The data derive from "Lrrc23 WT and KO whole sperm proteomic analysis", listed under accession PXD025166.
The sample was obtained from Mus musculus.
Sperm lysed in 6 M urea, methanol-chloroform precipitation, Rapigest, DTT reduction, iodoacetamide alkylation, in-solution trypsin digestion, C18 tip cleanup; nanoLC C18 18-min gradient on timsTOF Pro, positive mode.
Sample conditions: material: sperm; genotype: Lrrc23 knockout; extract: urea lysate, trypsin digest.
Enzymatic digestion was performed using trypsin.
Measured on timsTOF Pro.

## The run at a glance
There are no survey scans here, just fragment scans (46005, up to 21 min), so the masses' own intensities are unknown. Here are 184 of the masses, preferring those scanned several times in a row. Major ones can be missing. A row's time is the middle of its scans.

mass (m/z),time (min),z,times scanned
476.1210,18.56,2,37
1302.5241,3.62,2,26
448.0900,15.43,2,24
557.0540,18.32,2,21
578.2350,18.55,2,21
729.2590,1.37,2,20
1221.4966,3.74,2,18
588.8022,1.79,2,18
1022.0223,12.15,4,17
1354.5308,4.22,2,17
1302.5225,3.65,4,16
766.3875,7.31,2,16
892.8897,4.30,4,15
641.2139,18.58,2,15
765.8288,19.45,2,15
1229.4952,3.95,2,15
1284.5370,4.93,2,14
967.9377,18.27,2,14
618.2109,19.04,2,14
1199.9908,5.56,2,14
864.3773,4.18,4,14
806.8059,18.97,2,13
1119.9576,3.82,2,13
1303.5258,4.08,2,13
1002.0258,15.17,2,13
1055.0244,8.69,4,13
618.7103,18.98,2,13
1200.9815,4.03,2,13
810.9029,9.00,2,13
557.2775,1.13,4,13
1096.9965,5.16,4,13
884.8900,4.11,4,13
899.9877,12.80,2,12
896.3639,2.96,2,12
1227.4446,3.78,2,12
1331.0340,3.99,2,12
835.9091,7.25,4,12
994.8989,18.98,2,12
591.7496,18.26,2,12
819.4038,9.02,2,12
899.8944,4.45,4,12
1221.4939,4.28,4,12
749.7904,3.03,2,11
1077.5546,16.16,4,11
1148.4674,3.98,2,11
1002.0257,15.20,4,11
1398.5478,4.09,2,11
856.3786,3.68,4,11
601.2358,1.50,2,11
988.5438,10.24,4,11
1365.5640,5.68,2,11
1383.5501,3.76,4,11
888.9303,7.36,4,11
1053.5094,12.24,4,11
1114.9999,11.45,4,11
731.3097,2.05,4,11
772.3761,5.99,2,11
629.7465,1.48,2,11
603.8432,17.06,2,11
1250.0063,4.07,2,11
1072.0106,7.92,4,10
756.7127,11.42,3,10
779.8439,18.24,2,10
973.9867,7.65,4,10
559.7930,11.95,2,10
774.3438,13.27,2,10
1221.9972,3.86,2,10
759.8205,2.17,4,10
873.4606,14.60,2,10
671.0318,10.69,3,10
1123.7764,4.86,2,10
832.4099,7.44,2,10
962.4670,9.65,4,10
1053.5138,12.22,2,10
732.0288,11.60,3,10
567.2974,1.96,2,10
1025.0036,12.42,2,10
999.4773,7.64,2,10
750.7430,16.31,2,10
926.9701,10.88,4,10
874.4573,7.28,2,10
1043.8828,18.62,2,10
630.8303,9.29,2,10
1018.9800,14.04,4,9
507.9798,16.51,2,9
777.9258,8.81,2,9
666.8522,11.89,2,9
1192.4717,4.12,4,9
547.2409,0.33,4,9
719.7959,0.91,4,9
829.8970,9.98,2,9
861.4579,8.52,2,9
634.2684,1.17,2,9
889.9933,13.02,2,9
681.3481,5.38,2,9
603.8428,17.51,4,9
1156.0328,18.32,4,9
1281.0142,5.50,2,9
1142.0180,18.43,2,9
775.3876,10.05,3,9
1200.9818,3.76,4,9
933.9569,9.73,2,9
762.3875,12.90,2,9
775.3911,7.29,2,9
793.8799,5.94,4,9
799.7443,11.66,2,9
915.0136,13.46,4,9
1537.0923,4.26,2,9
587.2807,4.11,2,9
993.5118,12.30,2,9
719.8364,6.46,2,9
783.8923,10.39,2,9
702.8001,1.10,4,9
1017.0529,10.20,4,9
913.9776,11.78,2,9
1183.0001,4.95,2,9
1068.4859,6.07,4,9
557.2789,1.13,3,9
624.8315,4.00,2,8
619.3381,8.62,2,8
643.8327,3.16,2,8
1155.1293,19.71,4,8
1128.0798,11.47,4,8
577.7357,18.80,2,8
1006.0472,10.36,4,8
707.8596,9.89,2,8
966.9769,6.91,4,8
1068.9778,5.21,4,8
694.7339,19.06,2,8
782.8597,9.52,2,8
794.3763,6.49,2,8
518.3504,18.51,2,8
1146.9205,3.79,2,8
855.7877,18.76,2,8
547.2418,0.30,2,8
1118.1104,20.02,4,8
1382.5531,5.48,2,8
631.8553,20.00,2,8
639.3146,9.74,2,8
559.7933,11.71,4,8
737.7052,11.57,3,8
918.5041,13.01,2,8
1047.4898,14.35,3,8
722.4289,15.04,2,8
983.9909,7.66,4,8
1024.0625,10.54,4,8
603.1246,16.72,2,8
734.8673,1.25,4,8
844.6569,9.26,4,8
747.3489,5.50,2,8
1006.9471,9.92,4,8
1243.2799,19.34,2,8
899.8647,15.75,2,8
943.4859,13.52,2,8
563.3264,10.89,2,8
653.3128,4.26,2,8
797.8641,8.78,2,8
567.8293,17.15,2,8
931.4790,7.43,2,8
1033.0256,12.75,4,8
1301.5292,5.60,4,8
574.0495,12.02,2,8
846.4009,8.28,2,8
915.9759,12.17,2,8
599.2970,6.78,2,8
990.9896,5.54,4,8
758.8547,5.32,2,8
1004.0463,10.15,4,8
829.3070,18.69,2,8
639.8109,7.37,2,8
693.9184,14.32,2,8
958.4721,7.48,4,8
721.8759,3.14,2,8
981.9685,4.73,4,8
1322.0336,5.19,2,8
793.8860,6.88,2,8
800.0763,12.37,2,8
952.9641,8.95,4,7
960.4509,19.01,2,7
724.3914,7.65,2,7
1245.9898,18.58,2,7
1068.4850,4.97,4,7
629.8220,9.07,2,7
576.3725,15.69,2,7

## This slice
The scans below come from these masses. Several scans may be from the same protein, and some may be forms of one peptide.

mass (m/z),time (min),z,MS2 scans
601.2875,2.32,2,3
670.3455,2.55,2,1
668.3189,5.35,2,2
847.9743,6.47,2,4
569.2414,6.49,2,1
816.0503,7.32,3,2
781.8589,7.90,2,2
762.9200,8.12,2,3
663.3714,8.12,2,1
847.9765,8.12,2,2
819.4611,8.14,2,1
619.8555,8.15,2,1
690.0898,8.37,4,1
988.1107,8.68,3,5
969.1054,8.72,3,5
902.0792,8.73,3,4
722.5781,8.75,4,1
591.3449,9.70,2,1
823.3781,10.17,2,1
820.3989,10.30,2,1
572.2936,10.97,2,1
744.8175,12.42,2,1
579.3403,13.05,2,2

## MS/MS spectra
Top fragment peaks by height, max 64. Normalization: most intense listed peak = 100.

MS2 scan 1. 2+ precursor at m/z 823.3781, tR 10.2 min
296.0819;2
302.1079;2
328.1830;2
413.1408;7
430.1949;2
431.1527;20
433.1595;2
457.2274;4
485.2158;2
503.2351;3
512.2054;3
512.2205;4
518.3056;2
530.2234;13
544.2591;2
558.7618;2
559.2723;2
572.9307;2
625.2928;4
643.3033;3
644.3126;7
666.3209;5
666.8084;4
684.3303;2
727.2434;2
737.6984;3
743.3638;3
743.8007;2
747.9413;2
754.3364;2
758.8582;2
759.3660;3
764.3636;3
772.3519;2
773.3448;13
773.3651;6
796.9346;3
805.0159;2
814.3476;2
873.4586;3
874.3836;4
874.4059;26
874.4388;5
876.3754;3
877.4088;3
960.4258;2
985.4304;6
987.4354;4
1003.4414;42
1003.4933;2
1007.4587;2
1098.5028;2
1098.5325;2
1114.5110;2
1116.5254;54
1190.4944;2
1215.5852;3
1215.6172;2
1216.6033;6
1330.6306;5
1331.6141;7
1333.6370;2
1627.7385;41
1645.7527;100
Peptide call: EWDVLETEC[Carbamidomethyl]HSLK
Reliability: very high
Other contenders: none
From: Sarcolemmal membrane-associated protein (Slmap, Q3URD3)
Labelled peaks: {"328.18": "int DVL", "413.14": "b3-H2O+", "431.15": "b3+", "457.23": "int DVLE", "512.22": "b4-H2O+", "530.22": "b4+", "558.76": "y9++", "625.29": "b5-H2O+", "643.30": "b5+", "644.31": "y5+", "754.34": "b6-H2O+", "758.86": "y12++", "772.35": "b6+", "773.37": "y6+", "874.41": "y7+", "985.43": "y8-H2O+", "1003.44": "y8+", "1098.53": "y9-H2O+", "1116.53": "y9+", "1215.62": "y10+", "1330.63": "y11+", "1645.75": "prec+"}

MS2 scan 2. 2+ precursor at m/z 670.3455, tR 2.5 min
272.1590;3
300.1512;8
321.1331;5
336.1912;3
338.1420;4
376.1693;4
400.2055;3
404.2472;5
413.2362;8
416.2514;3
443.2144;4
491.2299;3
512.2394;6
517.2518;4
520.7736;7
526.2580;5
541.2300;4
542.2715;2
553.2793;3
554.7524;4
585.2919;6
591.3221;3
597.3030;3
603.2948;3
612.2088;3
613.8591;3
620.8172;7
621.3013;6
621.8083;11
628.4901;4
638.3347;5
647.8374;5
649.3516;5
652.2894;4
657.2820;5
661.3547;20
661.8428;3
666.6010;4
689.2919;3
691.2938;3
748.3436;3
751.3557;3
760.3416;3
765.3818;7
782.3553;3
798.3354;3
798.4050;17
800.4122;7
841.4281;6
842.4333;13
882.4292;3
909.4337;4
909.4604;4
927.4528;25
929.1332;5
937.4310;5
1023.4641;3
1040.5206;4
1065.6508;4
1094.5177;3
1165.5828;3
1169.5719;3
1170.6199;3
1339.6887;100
Peptide call: VAEIEHAE[Carbamidomethyl]KEK
Reliability: low
Other contenders: VAEIEH[Carbamidomethyl]AEKEK - very low
From: T-complex protein 1 subunit beta (Cct2, P80314), if the peptide is right
Labelled peaks for the leading candidate: {"272.16": "a3+", "300.15": "b3+", "338.14": "int EHA", "404.25": "y3+", "413.24": "b4+", "520.77": "y8++", "542.27": "b5+", "585.29": "y9++", "597.30": "b10++", "620.82": "y10++", "661.35": "y5+", "661.84": "prec-NH3++", "798.41": "y6+", "909.43": "y7-H2O+", "927.45": "y7+", "1040.52": "y8+", "1169.57": "y9+"}

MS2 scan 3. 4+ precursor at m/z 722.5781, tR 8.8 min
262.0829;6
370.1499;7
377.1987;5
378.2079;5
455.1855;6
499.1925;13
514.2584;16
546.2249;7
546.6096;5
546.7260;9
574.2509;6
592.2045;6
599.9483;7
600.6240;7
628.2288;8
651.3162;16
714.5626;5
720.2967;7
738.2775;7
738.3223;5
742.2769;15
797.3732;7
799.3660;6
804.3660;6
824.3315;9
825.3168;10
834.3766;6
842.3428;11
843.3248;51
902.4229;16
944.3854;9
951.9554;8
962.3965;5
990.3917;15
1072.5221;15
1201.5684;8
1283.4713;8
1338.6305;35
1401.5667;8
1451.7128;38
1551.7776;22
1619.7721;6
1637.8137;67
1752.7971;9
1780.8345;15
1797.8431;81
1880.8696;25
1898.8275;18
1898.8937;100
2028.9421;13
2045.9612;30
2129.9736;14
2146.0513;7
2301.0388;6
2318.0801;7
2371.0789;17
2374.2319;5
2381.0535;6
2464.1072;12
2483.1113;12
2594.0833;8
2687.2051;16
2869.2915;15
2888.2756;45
Peptide call: SNWEAGNT[Dehydrated]FTC[Carbamidomethyl]SVLHEGLHNHHTEK
Reliability: low
Other contenders: S[Dehydrated]NWEAGNTFTC[Carbamidomethyl]SVLHEGLHNHHTEK - very low; SNWE[Dehydrated]AGNTFTC[Carbamidomethyl]SVLHEGLHNHHTEK - very low
From: Anti-H5N1 hemagglutinin monoclonal anitbody H5M9 heavy chain (U5LP42)
Labelled peaks for the leading candidate: {"262.08": "int TC[Carbamidomethyl]", "370.15": "b3-H2O+", "377.20": "y3+", "499.19": "b4-H2O+", "514.26": "y4+", "546.61": "y14+++", "599.95": "y15+++", "651.32": "y5+", "742.28": "b7-NH3+", "824.33": "b8-H2O+", "825.32": "b8-NH3+", "842.34": "b8+", "902.42": "y7+", "1072.52": "y9+", "1201.57": "y10+", "1338.63": "y11+", "1451.71": "y12+", "1637.81": "y14+", "1797.84": "y15+", "1880.87": "y16-H2O+", "1898.89": "y16+", "2028.94": "y17-NH3+", "2045.96": "y17+", "2371.08": "y21+", "2483.11": "y22-NH3+"}

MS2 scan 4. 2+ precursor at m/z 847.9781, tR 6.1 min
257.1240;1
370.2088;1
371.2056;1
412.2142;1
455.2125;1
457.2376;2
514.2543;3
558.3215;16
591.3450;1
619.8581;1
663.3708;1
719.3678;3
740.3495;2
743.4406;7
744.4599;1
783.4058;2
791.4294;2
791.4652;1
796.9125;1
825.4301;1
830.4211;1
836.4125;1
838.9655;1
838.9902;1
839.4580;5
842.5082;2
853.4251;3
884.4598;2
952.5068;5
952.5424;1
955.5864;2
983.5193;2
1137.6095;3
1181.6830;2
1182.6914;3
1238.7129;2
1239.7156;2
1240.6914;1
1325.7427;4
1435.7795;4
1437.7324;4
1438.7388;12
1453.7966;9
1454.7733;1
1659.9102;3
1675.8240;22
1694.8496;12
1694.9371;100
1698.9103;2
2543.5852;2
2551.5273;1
Peptide call: LQQSGPELVK[Carbamidomethyl]PGASVK
Reliability: high
Other contenders: none
From: Anti-H5N1 hemagglutinin monoclonal anitbody H5M9 heavy chain (U5LP42) (or a close relative)
Labelled peaks: {"370.21": "b3+", "412.21": "int PGASV", "457.24": "b4+", "514.25": "b5+", "558.32": "y6+", "591.35": "y11++", "619.86": "y12++", "663.37": "y13++", "740.35": "b7+", "743.44": "y7+", "791.43": "y15++", "836.41": "b8-NH3+", "838.97": "prec-H2O++", "839.46": "prec-NH3++", "842.51": "y8+", "853.43": "b8+", "952.51": "b9+", "955.59": "y9+", "1137.61": "b10+", "1181.68": "y11+", "1238.71": "y12+", "1239.72": "y12+ iso1", "1325.74": "y13+", "1435.78": "y14-H2O+", "1453.80": "y14+", "1694.94": "prec+"}

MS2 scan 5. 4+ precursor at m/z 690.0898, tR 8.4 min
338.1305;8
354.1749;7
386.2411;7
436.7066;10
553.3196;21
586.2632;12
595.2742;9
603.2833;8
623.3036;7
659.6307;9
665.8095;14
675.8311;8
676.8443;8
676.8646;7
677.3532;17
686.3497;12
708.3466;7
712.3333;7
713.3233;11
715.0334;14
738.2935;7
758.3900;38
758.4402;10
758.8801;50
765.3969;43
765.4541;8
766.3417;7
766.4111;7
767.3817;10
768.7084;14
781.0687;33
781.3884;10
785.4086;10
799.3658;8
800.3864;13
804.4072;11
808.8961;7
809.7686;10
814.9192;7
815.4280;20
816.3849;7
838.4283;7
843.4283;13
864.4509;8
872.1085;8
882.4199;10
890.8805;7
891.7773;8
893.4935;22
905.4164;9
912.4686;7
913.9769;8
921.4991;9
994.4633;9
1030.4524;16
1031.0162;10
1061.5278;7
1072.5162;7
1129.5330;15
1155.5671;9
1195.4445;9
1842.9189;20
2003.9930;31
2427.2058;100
Peptide call: SGSVSPTHYNVIYDSSGLKPDHIQR
Reliability: high
Other contenders: none
From: Piwi-like protein 1 (Piwil1, Q9JMB7)
Labelled peaks: {"386.24": "int SGLK", "553.32": "y4+", "676.84": "y12++", "758.39": "y13++", "765.40": "y6+", "781.39": "b22+++", "814.92": "y14++", "864.45": "y15++", "893.49": "y7+", "912.47": "y16-H2O++", "1030.45": "b10+", "1129.53": "b11+", "2427.21": "y21+"}

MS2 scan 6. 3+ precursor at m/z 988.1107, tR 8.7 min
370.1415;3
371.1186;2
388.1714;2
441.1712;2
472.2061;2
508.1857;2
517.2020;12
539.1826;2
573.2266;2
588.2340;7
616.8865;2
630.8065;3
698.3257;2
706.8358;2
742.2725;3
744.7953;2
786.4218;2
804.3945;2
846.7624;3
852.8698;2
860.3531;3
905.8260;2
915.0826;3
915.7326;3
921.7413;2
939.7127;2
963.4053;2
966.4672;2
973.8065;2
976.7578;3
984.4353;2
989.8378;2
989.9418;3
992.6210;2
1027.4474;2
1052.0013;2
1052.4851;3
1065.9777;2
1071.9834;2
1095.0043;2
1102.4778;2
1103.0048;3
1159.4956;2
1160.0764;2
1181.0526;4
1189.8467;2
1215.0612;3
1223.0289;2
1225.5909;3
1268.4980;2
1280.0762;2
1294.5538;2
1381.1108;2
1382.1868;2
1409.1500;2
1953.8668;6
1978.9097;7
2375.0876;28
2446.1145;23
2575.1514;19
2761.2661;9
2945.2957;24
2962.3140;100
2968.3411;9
Peptide call: SNWEAGNTFTC[Carbamidomethyl]SVLHEGLHNH[Carbamidomethyl]HTEK
Reliability: very low
Other contenders: SNWEAGNTFTC[Carbamidomethyl]SVLHEGLHNHH[Carbamidomethyl]TEK - very low; SNWEAGNTFTC[Carbamidomethyl]SVLHEGLH[Carbamidomethyl]NHHTEK - very low
From: Anti-H5N1 hemagglutinin monoclonal anitbody H5M9 heavy chain (U5LP42), if the peptide is right
Labelled peaks for the leading candidate: {"517.20": "b4+", "588.23": "b5+", "698.33": "y11++", "742.27": "b7-NH3+", "804.39": "y13++", "852.87": "b15++", "860.35": "b8+", "1052.00": "y17++", "1215.06": "y21-NH3++", "1268.50": "b11+", "1381.11": "y23++", "2375.09": "y20+", "2446.11": "y21+", "2575.15": "y22+", "2761.27": "y23+", "2962.31": "prec+"}

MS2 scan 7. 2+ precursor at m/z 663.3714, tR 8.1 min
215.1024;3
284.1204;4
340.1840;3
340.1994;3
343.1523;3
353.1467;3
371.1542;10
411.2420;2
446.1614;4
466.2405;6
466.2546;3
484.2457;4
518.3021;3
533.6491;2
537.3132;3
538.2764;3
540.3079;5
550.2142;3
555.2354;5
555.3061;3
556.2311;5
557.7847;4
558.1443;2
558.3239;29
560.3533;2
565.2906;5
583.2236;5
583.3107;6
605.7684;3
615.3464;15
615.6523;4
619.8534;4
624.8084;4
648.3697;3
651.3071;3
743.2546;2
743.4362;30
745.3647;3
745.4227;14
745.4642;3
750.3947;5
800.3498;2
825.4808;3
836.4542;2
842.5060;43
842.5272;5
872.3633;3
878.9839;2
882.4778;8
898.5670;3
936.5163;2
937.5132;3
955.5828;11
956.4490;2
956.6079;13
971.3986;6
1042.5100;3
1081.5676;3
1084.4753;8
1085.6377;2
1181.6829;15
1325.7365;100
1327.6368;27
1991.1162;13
Peptide call: no reliable match

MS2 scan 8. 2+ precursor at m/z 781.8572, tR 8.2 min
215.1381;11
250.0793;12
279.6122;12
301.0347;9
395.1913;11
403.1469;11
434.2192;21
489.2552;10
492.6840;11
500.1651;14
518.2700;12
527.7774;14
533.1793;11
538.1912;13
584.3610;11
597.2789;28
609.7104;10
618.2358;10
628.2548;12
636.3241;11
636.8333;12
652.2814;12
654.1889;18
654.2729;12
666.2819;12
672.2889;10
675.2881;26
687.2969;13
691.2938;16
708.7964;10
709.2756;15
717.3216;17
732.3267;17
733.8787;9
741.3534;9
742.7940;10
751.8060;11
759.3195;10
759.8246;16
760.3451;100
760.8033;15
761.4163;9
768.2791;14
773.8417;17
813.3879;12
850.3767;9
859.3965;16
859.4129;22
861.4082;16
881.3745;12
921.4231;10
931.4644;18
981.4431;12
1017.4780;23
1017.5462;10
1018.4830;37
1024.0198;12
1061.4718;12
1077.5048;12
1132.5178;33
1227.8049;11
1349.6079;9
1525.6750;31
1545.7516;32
Peptide call: LTSEDSAVYYC[Carbamidomethyl]VR
Reliability: very high
Other contenders: none
From: Anti-H5N1 hemagglutinin monoclonal anitbody H5M9 heavy chain (U5LP42)
Labelled peaks: {"215.14": "b2+", "403.15": "int EDSA", "434.22": "y3+", "597.28": "y4+", "666.28": "y11-NH3++", "760.35": "y5+", "859.41": "y6+", "1017.48": "y8+", "1132.52": "y9+"}

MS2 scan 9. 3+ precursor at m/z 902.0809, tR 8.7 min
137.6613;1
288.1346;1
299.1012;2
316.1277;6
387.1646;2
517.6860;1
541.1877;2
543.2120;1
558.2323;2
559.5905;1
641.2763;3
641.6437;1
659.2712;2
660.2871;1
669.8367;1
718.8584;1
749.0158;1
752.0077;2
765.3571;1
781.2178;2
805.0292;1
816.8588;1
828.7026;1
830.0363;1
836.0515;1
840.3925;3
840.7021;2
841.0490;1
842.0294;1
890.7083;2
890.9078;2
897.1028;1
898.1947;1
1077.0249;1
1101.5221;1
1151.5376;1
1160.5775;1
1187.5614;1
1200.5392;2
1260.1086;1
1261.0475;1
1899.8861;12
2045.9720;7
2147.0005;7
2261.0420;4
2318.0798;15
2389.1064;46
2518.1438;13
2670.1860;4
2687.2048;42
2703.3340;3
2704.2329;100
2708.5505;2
Peptide call: WEAGNTFTC[Carbamidomethyl]SVLHEGLHNHHTEK
Reliability: high
Other contenders: none
From: Anti-H5N1 hemagglutinin monoclonal anitbody H5M9 heavy chain (U5LP42)
Labelled peaks: {"288.13": "a2+", "316.13": "b2+", "387.16": "b3+", "558.23": "b5+", "641.28": "b6-H2O+", "659.27": "b6+", "765.36": "y6+", "816.86": "b14++", "890.91": "y15-NH3++", "2045.97": "y17+", "2147.00": "y18+", "2261.04": "y19+", "2318.08": "y20+", "2389.11": "y21+", "2518.14": "y22+", "2704.23": "prec+"}

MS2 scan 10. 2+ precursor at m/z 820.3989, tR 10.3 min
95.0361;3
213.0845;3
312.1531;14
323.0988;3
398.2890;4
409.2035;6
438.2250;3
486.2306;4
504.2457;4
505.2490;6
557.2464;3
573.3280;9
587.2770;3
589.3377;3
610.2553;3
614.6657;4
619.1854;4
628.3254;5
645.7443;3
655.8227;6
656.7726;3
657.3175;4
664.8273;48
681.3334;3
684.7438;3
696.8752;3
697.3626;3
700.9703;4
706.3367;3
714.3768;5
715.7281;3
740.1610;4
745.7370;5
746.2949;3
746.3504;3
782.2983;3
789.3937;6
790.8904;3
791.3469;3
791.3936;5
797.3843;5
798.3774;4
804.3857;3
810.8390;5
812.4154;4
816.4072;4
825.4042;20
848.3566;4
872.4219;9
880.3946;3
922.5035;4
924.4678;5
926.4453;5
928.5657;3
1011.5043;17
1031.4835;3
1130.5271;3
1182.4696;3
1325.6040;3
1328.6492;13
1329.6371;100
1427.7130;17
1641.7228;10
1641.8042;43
Peptide call: DPVPGYSVPAAEHSTI
Reliability: high
Other contenders: none
From: Nicotinamide phosphoribosyltransferase (Nampt, Q99KQ4)
Labelled peaks: {"213.08": "b2+", "312.15": "b3+", "409.20": "b4+", "504.25": "int PGYSV", "655.82": "y13-H2O++", "657.32": "y6+", "664.83": "y13++", "797.38": "b8-H2O+", "825.40": "y8+", "924.47": "y9+", "1011.50": "y10+", "1328.65": "y13+", "1427.71": "y14+"}

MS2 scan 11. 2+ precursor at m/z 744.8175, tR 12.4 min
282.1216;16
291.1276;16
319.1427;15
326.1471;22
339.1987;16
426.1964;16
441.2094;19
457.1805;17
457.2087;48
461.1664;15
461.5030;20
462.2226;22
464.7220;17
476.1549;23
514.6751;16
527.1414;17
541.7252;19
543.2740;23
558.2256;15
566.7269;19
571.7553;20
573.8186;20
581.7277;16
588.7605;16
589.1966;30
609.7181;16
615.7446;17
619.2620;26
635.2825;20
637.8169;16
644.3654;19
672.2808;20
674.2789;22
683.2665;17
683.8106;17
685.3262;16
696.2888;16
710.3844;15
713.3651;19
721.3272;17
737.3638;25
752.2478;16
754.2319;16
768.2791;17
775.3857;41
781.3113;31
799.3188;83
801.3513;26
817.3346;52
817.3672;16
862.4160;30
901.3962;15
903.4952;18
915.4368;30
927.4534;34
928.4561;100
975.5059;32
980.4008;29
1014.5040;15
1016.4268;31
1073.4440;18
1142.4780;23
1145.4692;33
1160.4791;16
Peptide call: NTQPIMDTDGSYF
Reliability: high
Other contenders: none
From: Anti-H5N1 hemagglutinin monoclonal anitbody H5M9 heavy chain (U5LP42)
Labelled peaks: {"326.15": "b3-H2O+", "441.21": "b4+", "685.33": "b6+", "901.40": "b8+", "1016.43": "b9+", "1073.44": "b10+", "1142.48": "b11-H2O+", "1145.47": "y10+", "1160.48": "b11+"}

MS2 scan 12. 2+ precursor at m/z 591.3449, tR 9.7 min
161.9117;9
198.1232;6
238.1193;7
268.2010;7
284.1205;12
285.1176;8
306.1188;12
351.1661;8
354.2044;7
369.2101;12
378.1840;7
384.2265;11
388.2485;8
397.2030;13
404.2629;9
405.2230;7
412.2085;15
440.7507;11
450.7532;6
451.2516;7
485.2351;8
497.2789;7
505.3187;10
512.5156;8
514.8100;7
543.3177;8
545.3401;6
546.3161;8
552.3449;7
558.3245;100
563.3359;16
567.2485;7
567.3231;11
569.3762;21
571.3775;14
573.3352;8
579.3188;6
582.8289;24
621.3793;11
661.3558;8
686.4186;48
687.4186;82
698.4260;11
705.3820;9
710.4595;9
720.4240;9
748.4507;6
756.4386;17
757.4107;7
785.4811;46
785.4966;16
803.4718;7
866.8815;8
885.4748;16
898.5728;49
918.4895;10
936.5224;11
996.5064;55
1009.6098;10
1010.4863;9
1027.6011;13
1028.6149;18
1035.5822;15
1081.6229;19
Peptide call: GPELVKPGASVK
Reliability: very high
Other contenders: none
From: Anti-H5N1 hemagglutinin monoclonal anitbody H5M9 heavy chain (U5LP42) (or a close relative)
Labelled peaks: {"284.12": "b3+", "369.21": "a4+", "397.20": "b4+", "558.32": "y6+", "582.83": "prec-NH3++", "686.42": "y7+", "785.48": "y8+", "898.57": "y9+", "918.49": "b10-H2O+", "936.52": "b10+", "1009.61": "y10-H2O+", "1027.60": "y10+", "1035.58": "b11+"}

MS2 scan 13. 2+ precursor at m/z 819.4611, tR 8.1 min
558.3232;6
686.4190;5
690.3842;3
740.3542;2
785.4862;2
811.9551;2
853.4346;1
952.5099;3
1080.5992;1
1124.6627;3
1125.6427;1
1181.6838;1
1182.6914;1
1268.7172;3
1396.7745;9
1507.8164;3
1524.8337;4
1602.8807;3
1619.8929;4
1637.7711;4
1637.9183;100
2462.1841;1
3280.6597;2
Compared with scan 4, this peptide measures about 57.03 Da lighter. The peaks in common include scan 4's b7+, b8+, b9+ and y6+. Shifted by that mass: scan 4's b10+ to 1080.60, y7+ to 686.42, y8+ to 785.49, y11+ to 1124.66, y12+ to 1181.68.
Peptide call: LQQSGPELVKPGASVK
Reliability: very high
Other contenders: none
From: Anti-H5N1 hemagglutinin monoclonal anitbody H5M9 heavy chain (U5LP42) (or a close relative)
Labelled peaks: {"558.32": "y6+", "686.42": "y7+", "690.38": "y14-NH3++", "740.35": "b7+", "785.49": "y8+", "853.43": "b8+", "952.51": "b9+", "1080.60": "b10+", "1124.66": "y11+", "1181.68": "y12+", "1182.69": "y12+ iso1", "1268.72": "y13+", "1396.77": "y14+", "1507.82": "y15-NH3+", "1524.83": "y15+", "1637.92": "prec+"}

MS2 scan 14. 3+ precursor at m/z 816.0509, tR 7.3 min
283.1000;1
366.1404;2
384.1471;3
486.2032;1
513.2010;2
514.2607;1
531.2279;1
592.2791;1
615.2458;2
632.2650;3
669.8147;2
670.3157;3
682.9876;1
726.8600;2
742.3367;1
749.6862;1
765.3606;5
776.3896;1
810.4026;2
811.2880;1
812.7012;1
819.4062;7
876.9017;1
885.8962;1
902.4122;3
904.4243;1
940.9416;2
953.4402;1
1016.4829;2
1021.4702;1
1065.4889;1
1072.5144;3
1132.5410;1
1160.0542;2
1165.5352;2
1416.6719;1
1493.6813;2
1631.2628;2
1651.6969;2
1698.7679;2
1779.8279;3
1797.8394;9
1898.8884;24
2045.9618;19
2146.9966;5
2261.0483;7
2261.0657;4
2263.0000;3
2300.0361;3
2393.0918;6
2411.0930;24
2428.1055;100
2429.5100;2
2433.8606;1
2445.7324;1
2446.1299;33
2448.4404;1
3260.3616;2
Peptide call: QGNTFTC[Carbamidomethyl]SVLHEGLHNHHTEK
Reliability: very high
Other contenders: none
Labelled peaks: {"283.10": "b3-NH3+", "384.15": "b4-NH3+", "514.26": "y4+", "592.28": "y10-H2O++", "632.27": "b6-NH3+", "669.81": "y11++", "670.32": "y11++ iso1", "765.36": "y6+", "810.40": "y14-H2O++", "819.41": "y14++", "902.41": "y7+", "940.94": "y16-H2O++", "1065.49": "y18-NH3++", "1072.51": "y9+", "1779.83": "y15-H2O+", "1797.84": "y15+", "1898.89": "y16+", "2045.96": "y17+", "2147.00": "y18+", "2261.05": "y19+", "2300.04": "b20+", "2446.13": "prec+"}

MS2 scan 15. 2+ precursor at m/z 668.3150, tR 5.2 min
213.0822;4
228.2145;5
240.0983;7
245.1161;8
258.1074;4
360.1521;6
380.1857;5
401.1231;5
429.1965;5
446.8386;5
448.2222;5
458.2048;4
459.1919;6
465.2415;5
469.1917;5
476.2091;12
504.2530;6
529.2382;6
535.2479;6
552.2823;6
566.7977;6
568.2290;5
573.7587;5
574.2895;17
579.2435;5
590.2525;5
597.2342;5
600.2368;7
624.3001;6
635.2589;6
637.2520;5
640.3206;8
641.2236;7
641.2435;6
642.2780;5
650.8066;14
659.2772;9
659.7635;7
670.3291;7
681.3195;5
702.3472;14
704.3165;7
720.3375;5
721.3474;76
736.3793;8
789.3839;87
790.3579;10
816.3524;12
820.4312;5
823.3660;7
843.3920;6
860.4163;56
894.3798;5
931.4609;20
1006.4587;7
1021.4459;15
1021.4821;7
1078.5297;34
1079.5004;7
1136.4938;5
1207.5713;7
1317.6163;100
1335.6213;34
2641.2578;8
Peptide call: QEFAASQAAADAR
Reliability: very high
Other contenders: none
From: Mitochondrial import inner membrane translocase subunit TIM16 (Pam16, Q9CQV1)
Labelled peaks: {"240.10": "b2-H2O+", "258.11": "b2+", "458.20": "b4-H2O+", "459.19": "b4-NH3+", "476.21": "b4+", "529.24": "b5-H2O+", "574.29": "y6+", "702.35": "y7+", "789.38": "y8+", "816.35": "b8-NH3+", "843.39": "y9-NH3+", "860.42": "y9+", "931.46": "y10+", "1078.53": "y11+", "1207.57": "y12+", "1335.62": "prec+"}

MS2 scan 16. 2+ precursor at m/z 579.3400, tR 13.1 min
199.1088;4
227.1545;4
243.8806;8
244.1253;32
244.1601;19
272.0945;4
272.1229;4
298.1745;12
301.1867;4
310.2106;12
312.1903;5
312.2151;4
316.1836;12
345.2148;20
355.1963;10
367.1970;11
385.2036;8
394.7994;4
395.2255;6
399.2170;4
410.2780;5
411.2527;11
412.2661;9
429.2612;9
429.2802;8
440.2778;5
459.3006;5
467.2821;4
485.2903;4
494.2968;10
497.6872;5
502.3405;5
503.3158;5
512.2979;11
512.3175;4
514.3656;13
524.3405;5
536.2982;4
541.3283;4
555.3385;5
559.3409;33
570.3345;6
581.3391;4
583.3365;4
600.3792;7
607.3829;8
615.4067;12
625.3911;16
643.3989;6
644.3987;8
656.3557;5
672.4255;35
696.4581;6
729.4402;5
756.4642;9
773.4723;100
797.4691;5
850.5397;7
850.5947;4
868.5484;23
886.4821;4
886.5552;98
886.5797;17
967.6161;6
Peptide call: [Carbamidomethyl]-DVLTITLTPK
Reliability: low
Other contenders: D[Carbamidomethyl]VLTITLTPK - very low
From: Anti-H5N1 hemagglutinin monoclonal anitbody H5M9 heavy chain (U5LP42), if the peptide is right
Labelled peaks for the leading candidate: {"244.13": "a2+", "272.12": "b2+", "298.17": "int TIT-H2O", "312.19": "int LTP", "316.18": "int TIT", "345.21": "y3+", "367.20": "b3-H2O+", "385.20": "b3+", "541.33": "y5-H2O+", "559.34": "y5+", "570.33": "prec-H2O++", "672.43": "y6+", "773.47": "y7+", "868.55": "y8-H2O+", "886.56": "y8+", "967.62": "y9-H2O+"}

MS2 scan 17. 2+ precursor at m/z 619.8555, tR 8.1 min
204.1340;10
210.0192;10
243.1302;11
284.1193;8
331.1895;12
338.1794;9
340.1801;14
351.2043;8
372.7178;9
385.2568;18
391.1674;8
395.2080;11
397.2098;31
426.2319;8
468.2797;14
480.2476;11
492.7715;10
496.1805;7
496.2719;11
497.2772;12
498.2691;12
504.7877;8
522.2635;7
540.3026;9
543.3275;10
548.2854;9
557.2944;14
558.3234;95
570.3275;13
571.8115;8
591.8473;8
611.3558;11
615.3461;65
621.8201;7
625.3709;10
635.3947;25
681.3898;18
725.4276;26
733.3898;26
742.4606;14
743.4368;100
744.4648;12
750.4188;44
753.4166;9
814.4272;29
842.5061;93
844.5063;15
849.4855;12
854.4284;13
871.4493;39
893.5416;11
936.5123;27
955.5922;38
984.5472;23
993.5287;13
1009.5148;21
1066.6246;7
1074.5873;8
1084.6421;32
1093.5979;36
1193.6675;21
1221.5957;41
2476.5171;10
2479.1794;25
Compared with scan 12, this peptide measures about 57.02 Da heavier. The peaks in common include scan 12's b3+, b4+ and y6+. Shifted by that mass: scan 12's b10+ to 993.53, y7+ to 743.44, y8+ to 842.51, y9+ to 955.59, y10+ to 1084.64.
Peptide call: GPELVK[Carbamidomethyl]PGASVK
Reliability: moderate
Other contenders: none
From: Anti-H5N1 hemagglutinin monoclonal anitbody H5M9 heavy chain (U5LP42) (or a close relative), if the peptide is right
Labelled peaks: {"284.12": "b3+", "397.21": "b4+", "468.28": "a5+", "496.27": "b5+", "497.28": "b10++", "558.32": "y6+", "611.36": "prec-NH3++", "681.39": "b6+", "725.43": "y7-H2O+", "743.44": "y7+", "842.51": "y8+", "955.59": "y9+", "993.53": "b10+", "1066.62": "y10-H2O+", "1074.59": "b11-H2O+", "1084.64": "y10+"}

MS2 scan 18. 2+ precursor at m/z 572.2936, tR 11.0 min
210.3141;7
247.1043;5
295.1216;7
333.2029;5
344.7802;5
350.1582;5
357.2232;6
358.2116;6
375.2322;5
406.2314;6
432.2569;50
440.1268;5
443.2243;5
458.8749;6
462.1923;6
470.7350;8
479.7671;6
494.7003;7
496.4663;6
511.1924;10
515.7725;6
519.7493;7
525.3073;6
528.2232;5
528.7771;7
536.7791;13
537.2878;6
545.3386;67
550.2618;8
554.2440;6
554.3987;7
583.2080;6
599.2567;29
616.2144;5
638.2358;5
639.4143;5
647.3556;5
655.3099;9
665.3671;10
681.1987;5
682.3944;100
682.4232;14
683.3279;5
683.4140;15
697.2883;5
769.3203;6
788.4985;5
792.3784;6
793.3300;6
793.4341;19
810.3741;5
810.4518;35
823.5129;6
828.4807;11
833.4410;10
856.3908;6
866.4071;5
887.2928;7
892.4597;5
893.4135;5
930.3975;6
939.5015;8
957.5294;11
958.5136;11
Peptide call: ADFQHIGSIR
Reliability: very high
Other contenders: none
From: Ly6/PLAUR domain-containing protein 4 (Lypd4, Q8BVP6)
Labelled peaks: {"357.22": "y3-H2O+", "358.21": "y3-NH3+", "375.23": "y3+", "432.26": "y4+", "462.19": "b4+", "536.78": "y9++", "545.34": "y5+", "599.26": "b5+", "665.37": "y6-NH3+", "682.39": "y6+", "793.43": "y7-NH3+", "810.45": "y7+", "856.39": "b8+", "939.50": "y8-H2O+", "957.53": "y8+"}

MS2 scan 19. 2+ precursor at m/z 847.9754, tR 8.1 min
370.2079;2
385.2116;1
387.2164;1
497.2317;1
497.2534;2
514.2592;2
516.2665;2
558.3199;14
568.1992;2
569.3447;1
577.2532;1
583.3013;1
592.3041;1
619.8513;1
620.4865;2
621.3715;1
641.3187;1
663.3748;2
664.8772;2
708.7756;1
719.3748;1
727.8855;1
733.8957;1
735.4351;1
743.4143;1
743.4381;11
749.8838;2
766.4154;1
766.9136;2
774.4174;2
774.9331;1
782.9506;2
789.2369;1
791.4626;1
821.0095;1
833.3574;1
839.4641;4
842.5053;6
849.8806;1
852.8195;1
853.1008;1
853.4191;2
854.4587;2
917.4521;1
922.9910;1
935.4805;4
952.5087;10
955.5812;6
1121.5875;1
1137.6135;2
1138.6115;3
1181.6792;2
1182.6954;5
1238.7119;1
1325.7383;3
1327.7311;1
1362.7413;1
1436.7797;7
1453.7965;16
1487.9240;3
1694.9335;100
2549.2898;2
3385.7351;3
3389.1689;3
Same precursor as scan 4, but 2 min later. Recurring here: that scan's y8+, y9+, y11+, y12+, y12++, y13+, y13++ and y14+.
Peptide call: LQQSGPELVK[Carbamidomethyl]PGASVK
Reliability: high
Other contenders: none
From: Anti-H5N1 hemagglutinin monoclonal anitbody H5M9 heavy chain (U5LP42) (or a close relative)
Labelled peaks: {"370.21": "b3+", "387.22": "y4-NH3+", "497.23": "b5-NH3+", "514.26": "b5+", "558.32": "y6+", "619.85": "y12++", "663.37": "y13++", "743.44": "y7+", "766.42": "b15-NH3++", "766.91": "b15-NH3++ iso1", "774.93": "b15++", "839.46": "prec-NH3++", "842.51": "y8+", "935.48": "b9-NH3+", "952.51": "b9+", "955.58": "y9+", "1137.61": "b10+", "1181.68": "y11+", "1238.71": "y12+", "1325.74": "y13+", "1362.74": "b13+", "1436.78": "y14-NH3+", "1453.80": "y14+", "1694.93": "prec+"}

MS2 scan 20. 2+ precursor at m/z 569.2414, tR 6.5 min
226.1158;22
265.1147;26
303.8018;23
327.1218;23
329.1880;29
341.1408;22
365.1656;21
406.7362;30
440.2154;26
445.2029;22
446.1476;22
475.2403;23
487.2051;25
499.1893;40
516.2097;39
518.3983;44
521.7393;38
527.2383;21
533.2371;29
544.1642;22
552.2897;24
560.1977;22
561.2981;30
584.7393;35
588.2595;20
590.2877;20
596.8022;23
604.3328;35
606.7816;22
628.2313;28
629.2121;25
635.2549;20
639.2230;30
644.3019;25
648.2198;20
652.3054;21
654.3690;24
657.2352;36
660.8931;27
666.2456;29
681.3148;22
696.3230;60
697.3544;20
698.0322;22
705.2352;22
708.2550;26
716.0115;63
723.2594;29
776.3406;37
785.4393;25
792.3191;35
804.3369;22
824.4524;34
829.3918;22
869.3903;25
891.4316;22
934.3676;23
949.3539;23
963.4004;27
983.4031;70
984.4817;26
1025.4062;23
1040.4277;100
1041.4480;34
Peptide call: PGDGDTNYNGK
Reliability: very high
Other contenders: none
From: a variant or close relative of Anti-H5N1 hemagglutinin monoclonal anitbody H5M9 heavy chain (U5LP42)
Labelled peaks: {"657.24": "b7+", "696.32": "y6+", "934.37": "b9+", "983.40": "y9+", "1040.43": "y10+"}

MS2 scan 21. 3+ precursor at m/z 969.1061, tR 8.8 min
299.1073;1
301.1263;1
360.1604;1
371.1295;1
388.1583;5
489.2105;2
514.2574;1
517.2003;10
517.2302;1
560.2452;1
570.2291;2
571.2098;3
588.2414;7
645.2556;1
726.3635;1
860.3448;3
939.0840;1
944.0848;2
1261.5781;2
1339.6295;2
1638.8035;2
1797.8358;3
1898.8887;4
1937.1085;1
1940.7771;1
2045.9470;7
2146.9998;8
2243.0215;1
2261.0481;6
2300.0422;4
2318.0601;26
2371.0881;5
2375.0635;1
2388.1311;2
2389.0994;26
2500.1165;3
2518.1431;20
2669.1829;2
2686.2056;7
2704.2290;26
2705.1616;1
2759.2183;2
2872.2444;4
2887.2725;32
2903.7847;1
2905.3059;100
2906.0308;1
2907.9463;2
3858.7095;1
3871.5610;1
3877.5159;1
Relative to scan 9, the neutral mass is about 201.08 Da heavier. The peaks in common include that scan's y17+, y18+, y19+, y20+, y21+ and y22+. Shifted by that mass: scan 9's b2+ to 517.20 (b4+ here), b3+ to 588.24 (b5+ here), b6+ to 860.34 (b8+ here).
Peptide call: SNWEAGNTFTC[Carbamidomethyl]SVLHEGLHNHHTEK
Reliability: very high
Other contenders: none
From: Anti-H5N1 hemagglutinin monoclonal anitbody H5M9 heavy chain (U5LP42)
Labelled peaks: {"301.13": "int NW", "360.16": "a3+", "371.13": "b3-NH3+", "388.16": "b3+", "489.21": "a4+", "514.26": "y4+", "517.20": "b4+", "560.25": "a5+", "570.23": "b5-H2O+", "571.21": "b5-NH3+", "588.24": "b5+", "645.26": "b6+", "726.36": "y12++", "860.34": "b8+", "1797.84": "y15+", "1898.89": "y16+", "2045.95": "y17+", "2147.00": "y18+", "2243.02": "y19-H2O+", "2261.05": "y19+", "2300.04": "y20-H2O+", "2318.06": "y20+", "2371.09": "y21-H2O+", "2389.10": "y21+", "2500.12": "y22-H2O+", "2518.14": "y22+", "2686.21": "y23-H2O+", "2704.23": "y23+", "2759.22": "b24+", "2905.31": "prec+"}

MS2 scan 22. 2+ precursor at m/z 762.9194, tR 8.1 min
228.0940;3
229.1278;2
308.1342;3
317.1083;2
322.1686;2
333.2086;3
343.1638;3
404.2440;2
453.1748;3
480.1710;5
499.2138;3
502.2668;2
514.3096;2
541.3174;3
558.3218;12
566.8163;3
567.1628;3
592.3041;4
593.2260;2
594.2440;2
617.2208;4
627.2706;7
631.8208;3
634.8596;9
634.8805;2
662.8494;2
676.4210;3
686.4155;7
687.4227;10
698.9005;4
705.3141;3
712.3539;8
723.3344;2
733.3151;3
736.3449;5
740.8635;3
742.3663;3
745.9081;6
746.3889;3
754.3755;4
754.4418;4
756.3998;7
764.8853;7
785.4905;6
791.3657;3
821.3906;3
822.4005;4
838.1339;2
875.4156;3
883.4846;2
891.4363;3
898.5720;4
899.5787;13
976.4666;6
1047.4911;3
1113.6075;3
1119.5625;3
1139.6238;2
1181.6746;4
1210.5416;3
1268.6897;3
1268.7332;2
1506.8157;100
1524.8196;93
Against scan 13, this peptide measures about 113.08 Da lighter. Recurring here: scan 13's y6+, y7+, y8+, y12+ and y13+. Moved by the same mass: that scan's b7+ to 627.27 (b6+ here).
Peptide call: QQSGPELVKPGASVK
Reliability: very high
Other contenders: none
From: Anti-H5N1 hemagglutinin monoclonal anitbody H5M9 heavy chain (U5LP42) (or a close relative)
Labelled peaks: {"229.13": "a2+", "333.21": "y3+", "404.24": "y4+", "514.31": "y10++", "558.32": "y6+", "627.27": "b6+", "631.82": "b13-NH3++", "634.86": "y13++", "686.42": "y7+", "698.90": "y14++", "723.33": "b7-NH3+", "785.49": "y8+", "822.40": "b8-NH3+", "898.57": "y9+", "1181.67": "y12+", "1268.73": "y13+"}

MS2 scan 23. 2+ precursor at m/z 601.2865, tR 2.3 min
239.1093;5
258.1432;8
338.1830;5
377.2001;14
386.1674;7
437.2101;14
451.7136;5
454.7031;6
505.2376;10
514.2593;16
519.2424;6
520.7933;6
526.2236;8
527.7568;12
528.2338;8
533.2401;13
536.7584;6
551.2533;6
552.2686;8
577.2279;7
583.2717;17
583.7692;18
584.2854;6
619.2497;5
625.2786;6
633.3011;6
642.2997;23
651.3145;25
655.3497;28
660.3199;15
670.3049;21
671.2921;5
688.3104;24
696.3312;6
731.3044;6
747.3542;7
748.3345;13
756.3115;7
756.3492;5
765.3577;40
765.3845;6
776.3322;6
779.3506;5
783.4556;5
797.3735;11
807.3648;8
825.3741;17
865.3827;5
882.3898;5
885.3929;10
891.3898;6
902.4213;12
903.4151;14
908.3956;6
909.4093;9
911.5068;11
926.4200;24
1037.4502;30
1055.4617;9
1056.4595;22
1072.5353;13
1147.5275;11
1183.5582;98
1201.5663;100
Against scan 14, the neutral mass is about 1244.57 Da lighter. Shared peaks include that scan's y4+, y6+, y7+ and y9+. Shifted by that mass: scan 14's b20+ to 1055.46 (b9+ here).
Peptide call: EGLHNHHTEK
Reliability: very high
Other contenders: none
From: Anti-H5N1 hemagglutinin monoclonal anitbody H5M9 heavy chain (U5LP42)
Labelled peaks: {"258.14": "y2-H2O+", "377.20": "y3+", "437.21": "b4+", "451.71": "y7++", "454.70": "b8-H2O++", "514.26": "y4+", "526.22": "int HNHH", "527.76": "y9-H2O++", "528.23": "b9++", "533.24": "b5-H2O+", "536.76": "y9++", "551.25": "b5+", "633.30": "y5-H2O+", "651.31": "y5+", "660.32": "a6+", "670.30": "b6-H2O+", "671.29": "b6-NH3+", "688.31": "b6+", "747.35": "y6-H2O+", "748.33": "y6-NH3+", "765.36": "y6+", "797.37": "a7+", "807.36": "b7-H2O+", "825.37": "b7+", "885.39": "y7-NH3+", "902.42": "y7+", "908.40": "b8-H2O+", "926.42": "b8+", "1037.45": "b9-H2O+", "1055.46": "b9+", "1072.54": "y9+", "1201.57": "prec+"}

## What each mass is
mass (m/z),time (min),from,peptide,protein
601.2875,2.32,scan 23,EGLHNHHTEK,Anti-H5N1 hemagglutinin monoclonal anitbody H5M9 heavy chain (U5LP42)
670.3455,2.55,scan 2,VAEIEHAE[Carbamidomethyl]KEK (uncertain),"Cct2, if the peptide is right"
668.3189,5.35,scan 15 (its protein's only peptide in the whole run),QEFAASQAAADAR,Pam16 (rests on one peptide)
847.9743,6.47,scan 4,LQQSGPELVK[Carbamidomethyl]PGASVK,Anti-H5N1 hemagglutinin monoclonal anitbody H5M9 heavy chain (U5LP42) (or a close relative)
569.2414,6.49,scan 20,PGDGDTNYNGK,a variant or close relative of Anti-H5N1 hemagglutinin monoclonal anitbody H5M9 heavy chain (U5LP42)
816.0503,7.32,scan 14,QGNTFTC[Carbamidomethyl]SVLHEGLHNHHTEK,-
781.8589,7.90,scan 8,LTSEDSAVYYC[Carbamidomethyl]VR,Anti-H5N1 hemagglutinin monoclonal anitbody H5M9 heavy chain (U5LP42)
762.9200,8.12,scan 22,QQSGPELVKPGASVK,Anti-H5N1 hemagglutinin monoclonal anitbody H5M9 heavy chain (U5LP42) (or a close relative)
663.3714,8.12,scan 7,unlabelled,-
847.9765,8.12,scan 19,LQQSGPELVK[Carbamidomethyl]PGASVK,Anti-H5N1 hemagglutinin monoclonal anitbody H5M9 heavy chain (U5LP42) (or a close relative)
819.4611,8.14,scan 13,LQQSGPELVKPGASVK,Anti-H5N1 hemagglutinin monoclonal anitbody H5M9 heavy chain (U5LP42) (or a close relative)
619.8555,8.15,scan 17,GPELVK[Carbamidomethyl]PGASVK (uncertain),"Anti-H5N1 hemagglutinin monoclonal anitbody H5M9 heavy chain (U5LP42) (or a close relative), if the peptide is right"
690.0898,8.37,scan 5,SGSVSPTHYNVIYDSSGLKPDHIQR,Piwil1
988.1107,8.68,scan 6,SNWEAGNTFTC[Carbamidomethyl]SVLHEGLHNH[Carbamidomethyl]HTEK (only a guess),"Anti-H5N1 hemagglutinin monoclonal anitbody H5M9 heavy chain (U5LP42), if the peptide is right"
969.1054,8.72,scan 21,SNWEAGNTFTC[Carbamidomethyl]SVLHEGLHNHHTEK,Anti-H5N1 hemagglutinin monoclonal anitbody H5M9 heavy chain (U5LP42)
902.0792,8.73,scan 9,WEAGNTFTC[Carbamidomethyl]SVLHEGLHNHHTEK,Anti-H5N1 hemagglutinin monoclonal anitbody H5M9 heavy chain (U5LP42)
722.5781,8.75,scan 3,SNWEAGNT[Dehydrated]FTC[Carbamidomethyl]SVLHEGLHNHHTEK (site uncertain),Anti-H5N1 hemagglutinin monoclonal anitbody H5M9 heavy chain (U5LP42)
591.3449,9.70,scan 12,GPELVKPGASVK,Anti-H5N1 hemagglutinin monoclonal anitbody H5M9 heavy chain (U5LP42) (or a close relative)
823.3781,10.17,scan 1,EWDVLETEC[Carbamidomethyl]HSLK,Slmap
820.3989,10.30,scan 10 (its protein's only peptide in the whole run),DPVPGYSVPAAEHSTI,Nampt (rests on one peptide)
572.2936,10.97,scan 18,ADFQHIGSIR,Lypd4
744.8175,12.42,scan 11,NTQPIMDTDGSYF,Anti-H5N1 hemagglutinin monoclonal anitbody H5M9 heavy chain (U5LP42)
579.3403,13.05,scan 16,[Carbamidomethyl]-DVLTITLTPK (uncertain),"Anti-H5N1 hemagglutinin monoclonal anitbody H5M9 heavy chain (U5LP42), if the peptide is right"

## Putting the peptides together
- Scans 3, 4, 8, 9, 11, 12, 13, 19, 20, 21, 22 and 23: 9 peptides of Anti-H5N1 hemagglutinin monoclonal anitbody H5M9 heavy chain (U5LP42) or of its close relatives. Scans 6, 16 and 17 may belong here too.